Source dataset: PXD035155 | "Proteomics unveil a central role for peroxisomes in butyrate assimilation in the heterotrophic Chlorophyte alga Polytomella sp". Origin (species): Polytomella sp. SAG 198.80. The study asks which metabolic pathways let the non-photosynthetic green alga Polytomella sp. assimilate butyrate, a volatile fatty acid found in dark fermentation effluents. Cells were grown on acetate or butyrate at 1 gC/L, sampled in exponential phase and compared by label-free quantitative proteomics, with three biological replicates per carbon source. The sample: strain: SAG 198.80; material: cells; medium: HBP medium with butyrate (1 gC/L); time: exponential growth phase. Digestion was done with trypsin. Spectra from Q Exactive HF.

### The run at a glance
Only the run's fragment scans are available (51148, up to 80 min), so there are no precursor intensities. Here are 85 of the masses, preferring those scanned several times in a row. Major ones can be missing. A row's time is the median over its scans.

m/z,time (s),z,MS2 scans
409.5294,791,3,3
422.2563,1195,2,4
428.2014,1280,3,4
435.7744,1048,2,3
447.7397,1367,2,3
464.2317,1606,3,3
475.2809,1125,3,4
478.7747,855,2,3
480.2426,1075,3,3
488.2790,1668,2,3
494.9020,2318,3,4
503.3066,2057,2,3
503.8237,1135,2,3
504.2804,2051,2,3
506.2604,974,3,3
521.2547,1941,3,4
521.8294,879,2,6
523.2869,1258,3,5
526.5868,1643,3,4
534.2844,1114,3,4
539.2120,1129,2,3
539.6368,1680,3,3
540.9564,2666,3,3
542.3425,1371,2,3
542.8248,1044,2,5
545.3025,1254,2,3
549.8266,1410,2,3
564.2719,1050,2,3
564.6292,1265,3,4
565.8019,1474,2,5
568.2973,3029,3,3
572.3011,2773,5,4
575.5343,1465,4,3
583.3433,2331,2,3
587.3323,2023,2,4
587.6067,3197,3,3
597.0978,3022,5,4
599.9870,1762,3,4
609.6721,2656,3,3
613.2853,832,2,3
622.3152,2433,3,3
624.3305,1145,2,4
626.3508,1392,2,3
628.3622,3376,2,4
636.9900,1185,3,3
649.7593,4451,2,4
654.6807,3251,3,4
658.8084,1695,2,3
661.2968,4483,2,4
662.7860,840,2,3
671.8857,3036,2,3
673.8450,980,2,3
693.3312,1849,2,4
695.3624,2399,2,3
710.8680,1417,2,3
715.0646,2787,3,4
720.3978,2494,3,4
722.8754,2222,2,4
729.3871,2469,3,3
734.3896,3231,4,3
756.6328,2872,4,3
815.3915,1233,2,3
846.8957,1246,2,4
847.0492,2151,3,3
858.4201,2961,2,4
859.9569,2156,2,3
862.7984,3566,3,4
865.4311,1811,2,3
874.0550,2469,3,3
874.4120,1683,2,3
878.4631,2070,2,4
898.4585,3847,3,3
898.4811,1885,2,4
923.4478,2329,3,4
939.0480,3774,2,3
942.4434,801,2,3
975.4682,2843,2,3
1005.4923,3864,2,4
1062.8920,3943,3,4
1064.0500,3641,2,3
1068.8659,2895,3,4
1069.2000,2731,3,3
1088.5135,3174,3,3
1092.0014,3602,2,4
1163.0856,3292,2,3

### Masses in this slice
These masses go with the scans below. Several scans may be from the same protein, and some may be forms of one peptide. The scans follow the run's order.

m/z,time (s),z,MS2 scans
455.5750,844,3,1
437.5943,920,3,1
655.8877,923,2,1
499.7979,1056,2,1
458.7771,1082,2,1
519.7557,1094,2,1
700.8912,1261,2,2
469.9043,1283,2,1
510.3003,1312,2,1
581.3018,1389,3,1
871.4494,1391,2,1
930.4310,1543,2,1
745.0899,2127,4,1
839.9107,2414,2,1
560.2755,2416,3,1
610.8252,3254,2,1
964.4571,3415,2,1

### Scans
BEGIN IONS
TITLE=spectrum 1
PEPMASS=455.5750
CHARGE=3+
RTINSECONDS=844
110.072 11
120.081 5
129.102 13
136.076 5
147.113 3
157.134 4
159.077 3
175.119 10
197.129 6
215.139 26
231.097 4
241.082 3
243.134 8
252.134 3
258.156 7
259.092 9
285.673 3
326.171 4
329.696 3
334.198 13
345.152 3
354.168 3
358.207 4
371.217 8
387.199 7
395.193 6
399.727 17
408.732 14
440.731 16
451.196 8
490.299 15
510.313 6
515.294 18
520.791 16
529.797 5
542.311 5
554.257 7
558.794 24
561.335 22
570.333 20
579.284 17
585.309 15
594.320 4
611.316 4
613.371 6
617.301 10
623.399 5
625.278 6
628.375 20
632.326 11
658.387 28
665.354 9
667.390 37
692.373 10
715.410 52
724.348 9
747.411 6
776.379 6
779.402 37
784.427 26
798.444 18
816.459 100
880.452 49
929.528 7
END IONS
Peptide candidates:
1) LEEITSLKEM(ox)R, high
Source protein: NADH dehydrogenase [ubiquinone] 1 alpha subcomplex subunit 6 (PPAR00522_LOCUS435, A0A7S0UM40, Polytomella parva)
Peak identities:
m/z 175.119: y1
m/z 451.196: y3
m/z 579.284: y4
m/z 692.373: y5
m/z 779.402: y6
m/z 880.452: y7
m/z 440.731: y7++
m/z 243.134: b2
m/z 258.156: y2-CH4SO
m/z 387.199: y3-CH4SO
m/z 515.294: y4-CH4SO
m/z 628.375: y5-CH4SO
m/z 715.410: y6-CH4SO
m/z 816.459: y7-CH4SO
m/z 408.732: y7-CH4SO++
m/z 617.301: y10-H2O++
m/z 354.168: b3-H2O
m/z 215.139: a2

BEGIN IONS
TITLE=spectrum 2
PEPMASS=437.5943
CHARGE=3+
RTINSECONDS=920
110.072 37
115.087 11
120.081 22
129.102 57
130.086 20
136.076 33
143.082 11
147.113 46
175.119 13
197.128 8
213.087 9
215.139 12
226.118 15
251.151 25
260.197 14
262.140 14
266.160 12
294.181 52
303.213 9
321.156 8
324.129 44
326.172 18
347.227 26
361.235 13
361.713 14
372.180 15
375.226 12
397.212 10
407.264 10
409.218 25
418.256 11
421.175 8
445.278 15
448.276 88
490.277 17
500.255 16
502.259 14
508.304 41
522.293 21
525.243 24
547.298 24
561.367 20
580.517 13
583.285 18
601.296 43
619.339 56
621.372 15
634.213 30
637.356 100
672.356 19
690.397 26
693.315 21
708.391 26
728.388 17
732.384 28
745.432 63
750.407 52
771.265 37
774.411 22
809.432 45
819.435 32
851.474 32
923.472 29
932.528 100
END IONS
Peptide candidates:
1) LHKLEEITSLK, high
Source protein: NADH dehydrogenase [ubiquinone] 1 alpha subcomplex subunit 6 (PPAR00522_LOCUS435, A0A7S0UM40, Polytomella parva)
Peak identities:
m/z 147.113: y1
m/z 260.197: y2
m/z 347.227: y3
m/z 448.276: y4
m/z 561.367: y5
m/z 690.397: y6
m/z 819.435: y7
m/z 932.528: y8
m/z 251.151: b2
m/z 621.372: b5
m/z 750.407: b6
m/z 129.102: y1-H2O
m/z 130.086: y1-NH3
m/z 361.235: b3-H2O
m/z 110.072: H immonium

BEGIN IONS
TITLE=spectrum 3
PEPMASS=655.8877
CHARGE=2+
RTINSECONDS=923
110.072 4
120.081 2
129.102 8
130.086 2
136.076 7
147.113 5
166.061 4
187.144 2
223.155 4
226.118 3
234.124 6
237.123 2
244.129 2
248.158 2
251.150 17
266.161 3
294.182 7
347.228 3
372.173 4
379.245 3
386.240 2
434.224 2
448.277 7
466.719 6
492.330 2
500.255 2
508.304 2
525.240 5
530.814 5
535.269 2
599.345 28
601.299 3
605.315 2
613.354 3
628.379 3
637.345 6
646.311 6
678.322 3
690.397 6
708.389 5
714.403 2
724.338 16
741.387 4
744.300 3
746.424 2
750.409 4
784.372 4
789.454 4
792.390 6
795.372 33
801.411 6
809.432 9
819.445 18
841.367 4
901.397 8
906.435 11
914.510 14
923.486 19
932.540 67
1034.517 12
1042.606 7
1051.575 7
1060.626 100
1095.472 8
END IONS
The same neutral mass as scan 2, in a different charge state and at about the same time. The peaks in common include scan 2's b2, b6, y1, y3, y4, y6, y7 and y8.
Peptide candidates:
1) LHKLEEITSLK, high
Source protein: NADH dehydrogenase [ubiquinone] 1 alpha subcomplex subunit 6 (PPAR00522_LOCUS435, A0A7S0UM40, Polytomella parva)
Peak identities:
m/z 147.113: y1
m/z 347.228: y3
m/z 448.277: y4
m/z 690.397: y6
m/z 819.445: y7
m/z 932.540: y8
m/z 1060.626: y9
m/z 530.814: y9++
m/z 599.345: y10++
m/z 251.150: b2
m/z 379.245: b3
m/z 492.330: b4
m/z 750.409: b6
m/z 1051.575: b9
m/z 129.102: y1-H2O
m/z 130.086: y1-NH3
m/z 914.510: y8-H2O
m/z 1042.606: y9-H2O
m/z 223.155: a2
m/z 266.161: internal HK
m/z 110.072: H immonium

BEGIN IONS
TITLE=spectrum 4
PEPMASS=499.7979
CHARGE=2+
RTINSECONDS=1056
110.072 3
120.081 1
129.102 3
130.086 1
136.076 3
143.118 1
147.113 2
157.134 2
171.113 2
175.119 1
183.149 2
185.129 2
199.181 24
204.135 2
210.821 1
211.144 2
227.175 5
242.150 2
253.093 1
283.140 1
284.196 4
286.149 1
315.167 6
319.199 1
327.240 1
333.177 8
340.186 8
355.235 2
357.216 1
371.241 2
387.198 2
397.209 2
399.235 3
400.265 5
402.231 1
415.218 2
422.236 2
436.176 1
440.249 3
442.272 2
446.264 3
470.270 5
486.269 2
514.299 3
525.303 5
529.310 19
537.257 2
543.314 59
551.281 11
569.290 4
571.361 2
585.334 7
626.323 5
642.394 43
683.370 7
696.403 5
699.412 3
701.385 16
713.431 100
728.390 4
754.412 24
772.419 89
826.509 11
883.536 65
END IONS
Peptide candidates:
1) IIAGSLEPAK, medium
Source protein: Uncharacterized protein (PPAR00522_LOCUS21872, A0A7S0VQY7, Polytomella parva), if the peptide is right
Peak identities:
m/z 147.113: y1
m/z 701.385: y7
m/z 772.419: y8
m/z 227.175: b2
m/z 355.235: b4
m/z 442.272: b5
m/z 129.102: y1-H2O
m/z 130.086: y1-NH3
m/z 683.370: y7-H2O
m/z 754.412: y8-H2O
m/z 199.181: a2
m/z 327.240: a4
m/z 242.150: internal IAG
m/z 340.186: internal LEP

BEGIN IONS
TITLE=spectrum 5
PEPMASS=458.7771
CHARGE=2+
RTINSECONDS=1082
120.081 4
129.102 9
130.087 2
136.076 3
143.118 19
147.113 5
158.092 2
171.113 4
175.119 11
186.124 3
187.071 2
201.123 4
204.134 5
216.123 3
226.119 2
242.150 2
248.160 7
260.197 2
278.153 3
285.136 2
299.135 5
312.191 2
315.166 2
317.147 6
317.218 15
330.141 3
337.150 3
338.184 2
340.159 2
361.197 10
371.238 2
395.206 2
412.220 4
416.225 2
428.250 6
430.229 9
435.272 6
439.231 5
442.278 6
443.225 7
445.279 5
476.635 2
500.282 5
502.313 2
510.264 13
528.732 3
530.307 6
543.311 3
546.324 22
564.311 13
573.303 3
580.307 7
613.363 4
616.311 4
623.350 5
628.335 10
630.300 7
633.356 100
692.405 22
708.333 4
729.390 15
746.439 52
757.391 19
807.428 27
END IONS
Peptide candidates:
1) GIISTQLGK, high
Source protein: Acyl carrier protein (PPAR00522_LOCUS21556, A6XGU0, Polytomella parva)
Peak identities:
m/z 147.113: y1
m/z 204.134: y2
m/z 317.218: y3
m/z 445.279: y4
m/z 546.324: y5
m/z 633.356: y6
m/z 746.439: y7
m/z 171.113: b2
m/z 129.102: y1-H2O
m/z 130.087: y1-NH3
m/z 186.124: y2-H2O
m/z 428.250: y4-NH3
m/z 143.118: a2
m/z 201.123: internal IS
m/z 242.150: internal QL
m/z 299.135: internal STQ-H2O
m/z 317.147: internal STQ
m/z 430.229: internal ISTQ

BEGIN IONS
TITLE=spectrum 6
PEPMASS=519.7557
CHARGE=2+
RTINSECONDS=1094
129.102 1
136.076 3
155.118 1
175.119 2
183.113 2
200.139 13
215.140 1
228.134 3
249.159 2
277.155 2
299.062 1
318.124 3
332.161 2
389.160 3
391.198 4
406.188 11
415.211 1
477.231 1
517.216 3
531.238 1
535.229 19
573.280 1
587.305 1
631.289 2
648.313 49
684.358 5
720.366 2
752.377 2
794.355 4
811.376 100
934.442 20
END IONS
Peptide candidates:
1) NLYLEAC(cam)R, high
Source protein: NADH dehydrogenase [ubiquinone] 1 alpha subcomplex subunit 6 (PPAR00522_LOCUS435, A0A7S0UM40, Polytomella parva)
Peak identities:
m/z 175.119: y1
m/z 406.188: y3
m/z 535.229: y4
m/z 648.313: y5
m/z 811.376: y6
m/z 228.134: b2
m/z 391.198: b3
m/z 318.124: y2-NH3
m/z 389.160: y3-NH3
m/z 517.216: y4-H2O
m/z 631.289: y5-NH3
m/z 794.355: y6-NH3
m/z 200.139: a2
m/z 249.159: internal LY-CO
m/z 277.155: internal LY
m/z 477.231: internal YLEA
m/z 136.076: Y immonium

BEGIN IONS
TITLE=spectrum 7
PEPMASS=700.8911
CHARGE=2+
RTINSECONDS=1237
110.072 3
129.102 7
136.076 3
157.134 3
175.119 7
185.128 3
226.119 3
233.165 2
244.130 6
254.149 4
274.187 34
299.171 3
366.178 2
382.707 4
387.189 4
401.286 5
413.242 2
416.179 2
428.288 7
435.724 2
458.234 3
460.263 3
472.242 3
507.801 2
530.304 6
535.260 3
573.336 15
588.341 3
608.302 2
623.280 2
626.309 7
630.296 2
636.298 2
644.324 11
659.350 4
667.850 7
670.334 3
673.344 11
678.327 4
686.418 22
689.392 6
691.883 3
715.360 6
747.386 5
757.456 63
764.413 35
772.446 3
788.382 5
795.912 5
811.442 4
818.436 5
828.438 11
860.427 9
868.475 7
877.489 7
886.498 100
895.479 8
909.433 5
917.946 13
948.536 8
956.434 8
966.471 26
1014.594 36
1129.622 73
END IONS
Peptide candidates:
1) ATVDKEAILADVR, high
Source protein: Acyl carrier protein (PPAR00522_LOCUS21556, A6XGU0, Polytomella parva)
Peak identities:
m/z 175.119: y1
m/z 274.187: y2
m/z 573.336: y5
m/z 686.418: y6
m/z 757.456: y7
m/z 886.498: y8
m/z 1014.594: y9
m/z 507.801: y9++
m/z 1129.622: y10
m/z 387.189: b4
m/z 644.324: b6
m/z 715.360: b7
m/z 828.438: b8
m/z 254.149: b3-H2O
m/z 626.309: b6-H2O
m/z 691.883: precursor-H2O++
m/z 157.134: internal AI-CO
m/z 185.128: internal AI
m/z 244.130: internal DK
m/z 413.242: internal ILAD
m/z 472.242: internal VDKE

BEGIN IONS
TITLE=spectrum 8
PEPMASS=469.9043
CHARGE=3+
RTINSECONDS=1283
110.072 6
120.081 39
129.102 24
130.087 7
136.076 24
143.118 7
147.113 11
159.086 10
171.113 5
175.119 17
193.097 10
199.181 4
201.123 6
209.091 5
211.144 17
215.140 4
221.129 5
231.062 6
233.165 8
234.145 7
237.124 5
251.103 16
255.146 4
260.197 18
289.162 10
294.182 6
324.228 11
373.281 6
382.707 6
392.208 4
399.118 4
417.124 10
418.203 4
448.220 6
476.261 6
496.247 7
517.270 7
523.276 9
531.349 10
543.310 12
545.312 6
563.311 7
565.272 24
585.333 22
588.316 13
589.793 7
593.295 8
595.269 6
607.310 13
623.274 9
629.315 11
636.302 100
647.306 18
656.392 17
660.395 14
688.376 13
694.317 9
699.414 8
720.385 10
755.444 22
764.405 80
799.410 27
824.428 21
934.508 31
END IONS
Peptide candidates:
1) IDDEGLKAFENR as its M+1 isotope, high
Source protein: MPN domain-containing protein (PPAR00522_LOCUS19706, A0A7S0VFW5, Polytomella parva)
Peak identities:
m/z 175.119: y1
m/z 289.162: y2
m/z 418.203: y3
m/z 565.272: y4
m/z 636.302: y5
m/z 764.405: y6
m/z 382.707: y6++
m/z 934.508: y8
m/z 589.793: y10++
m/z 647.306: y11++
m/z 523.276: y9-H2O++
m/z 201.123: a2
m/z 143.118: internal GL-CO
m/z 171.113: internal GL
m/z 231.062: internal DD
m/z 417.124: internal DDEG
m/z 120.081: F immonium

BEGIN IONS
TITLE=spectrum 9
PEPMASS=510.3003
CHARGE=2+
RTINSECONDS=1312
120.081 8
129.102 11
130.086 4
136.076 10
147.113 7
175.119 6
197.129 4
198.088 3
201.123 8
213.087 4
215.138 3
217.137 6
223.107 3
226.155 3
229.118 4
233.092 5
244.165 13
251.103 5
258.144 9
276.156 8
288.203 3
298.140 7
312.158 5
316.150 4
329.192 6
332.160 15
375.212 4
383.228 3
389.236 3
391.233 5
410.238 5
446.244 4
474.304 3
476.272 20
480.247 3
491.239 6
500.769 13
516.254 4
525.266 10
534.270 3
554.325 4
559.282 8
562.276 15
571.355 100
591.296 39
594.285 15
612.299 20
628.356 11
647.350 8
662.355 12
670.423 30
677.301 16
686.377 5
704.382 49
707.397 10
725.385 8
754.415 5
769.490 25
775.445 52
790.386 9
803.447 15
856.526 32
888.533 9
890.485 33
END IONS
Peptide candidates:
1) YSVVPVVTR, high
Source protein: Cytochrome P450 (PPAR00522_LOCUS7550, A0A7S0YBK6, Polytomella parva)
Peak identities:
m/z 175.119: y1
m/z 474.304: y4
m/z 571.355: y5
m/z 670.423: y6
m/z 769.490: y7
m/z 856.526: y8
m/z 251.103: b2
m/z 554.325: y5-NH3
m/z 233.092: b2-H2O
m/z 332.160: b3-H2O
m/z 223.107: a2
m/z 383.228: internal SVVP
m/z 136.076: Y immonium

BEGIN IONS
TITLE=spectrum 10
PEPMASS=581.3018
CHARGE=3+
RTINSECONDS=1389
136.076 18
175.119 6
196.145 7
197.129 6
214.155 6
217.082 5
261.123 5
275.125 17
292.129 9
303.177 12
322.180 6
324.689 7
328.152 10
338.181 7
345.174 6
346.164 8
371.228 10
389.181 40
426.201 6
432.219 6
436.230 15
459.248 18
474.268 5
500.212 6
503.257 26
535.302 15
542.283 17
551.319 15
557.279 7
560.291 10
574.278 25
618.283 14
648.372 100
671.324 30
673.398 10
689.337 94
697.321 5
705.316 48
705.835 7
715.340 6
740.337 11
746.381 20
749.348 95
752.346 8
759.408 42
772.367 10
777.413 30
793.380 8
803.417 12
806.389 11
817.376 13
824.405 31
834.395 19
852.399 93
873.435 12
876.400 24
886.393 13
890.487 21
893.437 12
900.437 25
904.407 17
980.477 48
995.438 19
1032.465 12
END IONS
Peptide candidates:
1) HHAITEYIEPYQIK, high
Source protein: NADH dehydrogenase [ubiquinone] 1 alpha subcomplex subunit 6 (PPAR00522_LOCUS435, A0A7S0UM40, Polytomella parva)
Peak identities:
m/z 551.319: y4
m/z 648.372: y5
m/z 324.689: y5++
m/z 777.413: y6
m/z 275.125: b2
m/z 346.164: b3
m/z 459.248: b4
m/z 560.291: b5
m/z 689.337: b6
m/z 345.174: b6++
m/z 852.399: b7
m/z 371.228: y3-NH3
m/z 759.408: y6-H2O
m/z 328.152: b3-H2O
m/z 542.283: b5-H2O
m/z 671.324: b6-H2O
m/z 834.395: b7-H2O
m/z 824.405: a7
m/z 261.123: internal PY
m/z 292.129: internal YQ
m/z 389.181: internal PYQ
m/z 136.076: Y immonium

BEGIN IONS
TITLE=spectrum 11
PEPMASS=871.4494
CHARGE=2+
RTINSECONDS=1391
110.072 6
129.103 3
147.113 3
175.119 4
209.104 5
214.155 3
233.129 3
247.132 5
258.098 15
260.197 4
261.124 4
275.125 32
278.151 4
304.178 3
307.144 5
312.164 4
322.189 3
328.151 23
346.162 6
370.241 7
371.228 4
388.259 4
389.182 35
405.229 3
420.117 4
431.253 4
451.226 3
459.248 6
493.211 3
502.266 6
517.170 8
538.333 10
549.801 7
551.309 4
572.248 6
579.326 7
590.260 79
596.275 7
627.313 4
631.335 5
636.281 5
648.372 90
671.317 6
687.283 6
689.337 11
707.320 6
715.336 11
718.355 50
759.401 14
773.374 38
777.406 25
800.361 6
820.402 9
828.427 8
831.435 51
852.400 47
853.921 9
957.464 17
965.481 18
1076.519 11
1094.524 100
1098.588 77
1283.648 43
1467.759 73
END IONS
Same neutral mass as scan 10, in a different charge state and at about the same time. The peaks in common include scan 10's b2, b3, b4, b6, b7, y5 and y6.
Peptide candidates:
1) HHAITEYIEPYQIK, high
Source protein: NADH dehydrogenase [ubiquinone] 1 alpha subcomplex subunit 6 (PPAR00522_LOCUS435, A0A7S0UM40, Polytomella parva)
Peak identities:
m/z 147.113: y1
m/z 260.197: y2
m/z 388.259: y3
m/z 648.372: y5
m/z 777.406: y6
m/z 1283.648: y10
m/z 1467.759: y12
m/z 275.125: b2
m/z 346.162: b3
m/z 459.248: b4
m/z 689.337: b6
m/z 852.400: b7
m/z 965.481: b8
m/z 1094.524: b9
m/z 129.103: y1-H2O
m/z 371.228: y3-NH3
m/z 759.401: y6-H2O
m/z 328.151: b3-H2O
m/z 671.317: b6-H2O
m/z 1076.519: b9-H2O
m/z 247.132: a2
m/z 431.253: a4
m/z 209.104: internal HA
m/z 233.129: internal PY-CO
m/z 261.124: internal PY
m/z 322.189: internal HAI
m/z 389.182: internal PYQ
m/z 502.266: internal PYQI
m/z 110.072: H immonium

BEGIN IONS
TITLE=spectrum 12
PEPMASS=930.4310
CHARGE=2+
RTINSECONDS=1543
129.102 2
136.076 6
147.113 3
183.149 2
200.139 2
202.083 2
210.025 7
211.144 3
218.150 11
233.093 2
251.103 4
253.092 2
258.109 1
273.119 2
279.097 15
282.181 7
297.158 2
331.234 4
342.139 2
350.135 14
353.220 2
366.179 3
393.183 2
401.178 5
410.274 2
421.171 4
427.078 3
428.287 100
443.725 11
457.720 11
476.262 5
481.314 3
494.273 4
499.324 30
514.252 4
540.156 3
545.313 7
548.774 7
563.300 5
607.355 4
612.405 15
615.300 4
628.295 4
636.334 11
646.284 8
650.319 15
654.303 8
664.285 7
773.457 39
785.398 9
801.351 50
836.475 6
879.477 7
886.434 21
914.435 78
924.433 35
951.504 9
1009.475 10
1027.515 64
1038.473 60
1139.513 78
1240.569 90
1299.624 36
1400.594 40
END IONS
Peptide candidates: not identified

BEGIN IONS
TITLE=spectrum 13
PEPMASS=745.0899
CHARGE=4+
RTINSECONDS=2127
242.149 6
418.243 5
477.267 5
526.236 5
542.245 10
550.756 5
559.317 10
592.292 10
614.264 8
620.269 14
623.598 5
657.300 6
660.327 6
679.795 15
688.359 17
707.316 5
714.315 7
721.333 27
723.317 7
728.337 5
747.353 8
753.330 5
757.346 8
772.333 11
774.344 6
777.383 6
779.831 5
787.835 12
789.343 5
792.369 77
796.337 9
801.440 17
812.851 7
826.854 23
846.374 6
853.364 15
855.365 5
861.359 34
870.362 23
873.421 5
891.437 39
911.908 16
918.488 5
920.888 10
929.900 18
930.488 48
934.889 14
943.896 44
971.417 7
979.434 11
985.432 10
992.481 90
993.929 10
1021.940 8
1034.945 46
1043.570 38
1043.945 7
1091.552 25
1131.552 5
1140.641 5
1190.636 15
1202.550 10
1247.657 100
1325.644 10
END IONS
Peptide candidates: unknown

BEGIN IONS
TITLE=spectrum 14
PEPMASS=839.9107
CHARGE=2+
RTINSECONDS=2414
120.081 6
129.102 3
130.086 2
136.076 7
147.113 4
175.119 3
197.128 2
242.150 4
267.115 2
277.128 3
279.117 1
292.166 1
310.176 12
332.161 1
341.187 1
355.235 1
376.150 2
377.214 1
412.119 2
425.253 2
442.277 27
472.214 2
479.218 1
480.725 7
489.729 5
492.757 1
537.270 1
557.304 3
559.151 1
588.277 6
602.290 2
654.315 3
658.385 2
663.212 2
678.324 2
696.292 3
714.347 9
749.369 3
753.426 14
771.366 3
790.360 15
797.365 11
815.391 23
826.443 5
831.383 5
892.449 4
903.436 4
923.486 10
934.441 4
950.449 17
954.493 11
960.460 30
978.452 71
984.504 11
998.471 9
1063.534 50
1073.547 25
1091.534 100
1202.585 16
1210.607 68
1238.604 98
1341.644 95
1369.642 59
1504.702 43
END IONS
Peptide candidates:
1) GREELETYLFMYK, high
Source protein: NADH dehydrogenase [ubiquinone] 1 alpha subcomplex subunit 6 (PPAR00522_LOCUS435, A0A7S0UM40, Polytomella parva)
Peak identities:
m/z 147.113: y1
m/z 310.176: y2
m/z 472.214: b4
m/z 714.347: b6
m/z 815.391: b7
m/z 978.452: b8
m/z 489.729: b8++
m/z 1091.534: b9
m/z 1238.604: b10
m/z 1369.642: b11
m/z 129.102: y1-H2O
m/z 130.086: y1-NH3
m/z 292.166: y2-H2O
m/z 480.725: b8-H2O++
m/z 537.270: b9-H2O++
m/z 1063.534: a9
m/z 1210.607: a10
m/z 1341.644: a11
m/z 279.117: internal FM
m/z 120.081: F immonium
m/z 136.076: Y immonium

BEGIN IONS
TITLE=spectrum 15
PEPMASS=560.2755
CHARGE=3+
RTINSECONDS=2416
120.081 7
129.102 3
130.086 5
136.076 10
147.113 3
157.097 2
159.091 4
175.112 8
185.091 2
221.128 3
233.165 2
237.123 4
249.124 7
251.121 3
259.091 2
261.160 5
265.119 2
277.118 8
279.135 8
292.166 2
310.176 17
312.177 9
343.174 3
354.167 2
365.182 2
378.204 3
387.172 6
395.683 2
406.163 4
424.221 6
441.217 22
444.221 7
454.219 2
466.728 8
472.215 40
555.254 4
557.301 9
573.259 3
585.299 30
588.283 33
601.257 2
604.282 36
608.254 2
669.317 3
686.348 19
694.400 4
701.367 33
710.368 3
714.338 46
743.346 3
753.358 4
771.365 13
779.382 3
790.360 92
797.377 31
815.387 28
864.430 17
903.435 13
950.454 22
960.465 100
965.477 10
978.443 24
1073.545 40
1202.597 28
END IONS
The same neutral mass as scan 14, in a different charge state and at about the same time. Recurring here: scan 14's b4, b6, b7, b8, y1 and y2.
Peptide candidates:
1) GREELETYLFMYK, high
Source protein: NADH dehydrogenase [ubiquinone] 1 alpha subcomplex subunit 6 (PPAR00522_LOCUS435, A0A7S0UM40, Polytomella parva)
Peak identities:
m/z 147.113: y1
m/z 310.176: y2
m/z 441.217: y3
m/z 588.283: y4
m/z 701.367: y5
m/z 864.430: y6
m/z 965.477: y7
m/z 343.174: b3
m/z 472.215: b4
m/z 585.299: b5
m/z 714.338: b6
m/z 815.387: b7
m/z 978.443: b8
m/z 129.102: y1-H2O
m/z 130.086: y1-NH3
m/z 292.166: y2-H2O
m/z 797.377: b7-H2O
m/z 444.221: a4
m/z 557.301: a5
m/z 686.348: a6
m/z 950.454: a8
m/z 233.165: internal LF-CO
m/z 237.123: internal TY-CO
m/z 259.091: internal EE
m/z 261.160: internal LF
m/z 265.119: internal TY
m/z 378.204: internal TYL
m/z 424.221: internal YLF
m/z 120.081: F immonium
m/z 136.076: Y immonium

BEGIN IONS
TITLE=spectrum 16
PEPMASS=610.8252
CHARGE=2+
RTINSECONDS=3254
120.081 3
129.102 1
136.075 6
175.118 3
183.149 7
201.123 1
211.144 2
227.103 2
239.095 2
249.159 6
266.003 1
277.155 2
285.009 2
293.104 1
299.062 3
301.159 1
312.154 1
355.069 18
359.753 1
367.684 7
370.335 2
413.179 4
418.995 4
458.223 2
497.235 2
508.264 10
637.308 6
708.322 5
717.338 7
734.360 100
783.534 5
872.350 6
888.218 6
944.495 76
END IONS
Peptide candidates:
1) YLPIPEWFR, high
Source protein: Cytochrome P450 (PPAR00522_LOCUS7550, A0A7S0YBK6, Polytomella parva)
Peak identities:
m/z 175.118: y1
m/z 508.264: y3
m/z 637.308: y4
m/z 734.360: y5
m/z 367.684: y5++
m/z 944.495: y7
m/z 277.155: b2
m/z 717.338: y5-NH3
m/z 249.159: a2
m/z 183.149: internal LP-CO
m/z 211.144: internal LP
m/z 227.103: internal PE
m/z 413.179: internal PEW
m/z 120.081: F immonium
m/z 136.075: Y immonium

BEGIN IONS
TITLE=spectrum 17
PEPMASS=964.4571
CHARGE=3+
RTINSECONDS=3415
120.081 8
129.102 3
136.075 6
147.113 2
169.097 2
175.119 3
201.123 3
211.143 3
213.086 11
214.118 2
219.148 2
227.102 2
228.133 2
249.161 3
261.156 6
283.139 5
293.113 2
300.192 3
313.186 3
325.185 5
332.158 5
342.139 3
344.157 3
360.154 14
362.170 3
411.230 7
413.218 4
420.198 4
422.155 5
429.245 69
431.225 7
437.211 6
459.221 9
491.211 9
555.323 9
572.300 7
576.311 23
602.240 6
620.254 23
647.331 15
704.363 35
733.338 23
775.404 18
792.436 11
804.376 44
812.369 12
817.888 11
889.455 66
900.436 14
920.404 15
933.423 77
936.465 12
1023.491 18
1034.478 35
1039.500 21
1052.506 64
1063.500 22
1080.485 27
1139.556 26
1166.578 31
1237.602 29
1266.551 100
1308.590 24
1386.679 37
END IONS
Peptide candidates: no peptide assigned

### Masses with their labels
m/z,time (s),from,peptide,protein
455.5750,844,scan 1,LEEITSLKEM(ox)R,NADH dehydrogenase [ubiquinone] 1 alpha subcomplex subunit 6 (A0A7S0UM40)
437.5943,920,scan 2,LHKLEEITSLK,NADH dehydrogenase [ubiquinone] 1 alpha subcomplex subunit 6 (A0A7S0UM40)
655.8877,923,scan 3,LHKLEEITSLK,NADH dehydrogenase [ubiquinone] 1 alpha subcomplex subunit 6 (A0A7S0UM40)
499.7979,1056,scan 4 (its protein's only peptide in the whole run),IIAGSLEPAK (uncertain),"Uncharacterized protein (A0A7S0VQY7), if the peptide is right (rests on one peptide)"
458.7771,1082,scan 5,GIISTQLGK,Acyl carrier protein (A6XGU0)
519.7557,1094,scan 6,NLYLEAC(cam)R,NADH dehydrogenase [ubiquinone] 1 alpha subcomplex subunit 6 (A0A7S0UM40)
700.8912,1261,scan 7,ATVDKEAILADVR,Acyl carrier protein (A6XGU0)
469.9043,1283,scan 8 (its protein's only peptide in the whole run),IDDEGLKAFENR as its M+1 isotope,MPN domain-containing protein (A0A7S0VFW5) (rests on one peptide)
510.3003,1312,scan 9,YSVVPVVTR,Cytochrome P450 (A0A7S0YBK6)
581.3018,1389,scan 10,HHAITEYIEPYQIK,NADH dehydrogenase [ubiquinone] 1 alpha subcomplex subunit 6 (A0A7S0UM40)
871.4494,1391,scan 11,HHAITEYIEPYQIK,NADH dehydrogenase [ubiquinone] 1 alpha subcomplex subunit 6 (A0A7S0UM40)
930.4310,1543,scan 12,no label,-
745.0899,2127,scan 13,no label,-
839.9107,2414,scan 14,GREELETYLFMYK,NADH dehydrogenase [ubiquinone] 1 alpha subcomplex subunit 6 (A0A7S0UM40)
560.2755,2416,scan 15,GREELETYLFMYK,NADH dehydrogenase [ubiquinone] 1 alpha subcomplex subunit 6 (A0A7S0UM40)
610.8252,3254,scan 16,YLPIPEWFR,Cytochrome P450 (A0A7S0YBK6)
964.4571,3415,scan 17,no label,-

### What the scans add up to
- Scans 1, 2, 3, 6, 10, 11, 14 and 15: 5 peptides of NADH dehydrogenase [ubiquinone] 1 alpha subcomplex subunit 6 (PPAR00522_LOCUS435, A0A7S0UM40, Polytomella parva). These scans cover residues 25-32, 40-53, 79-91 and 94-107 of its 137 residues.
- Scans 5 and 7: 2 peptides of Acyl carrier protein (PPAR00522_LOCUS21556, A6XGU0, Polytomella parva). These scans cover residues 44-65 of its 127 residues.
- Scans 9 and 16: 2 peptides of Cytochrome P450 (PPAR00522_LOCUS7550, A0A7S0YBK6, Polytomella parva). These scans cover residues 249-257 and 389-397 of its 520 residues.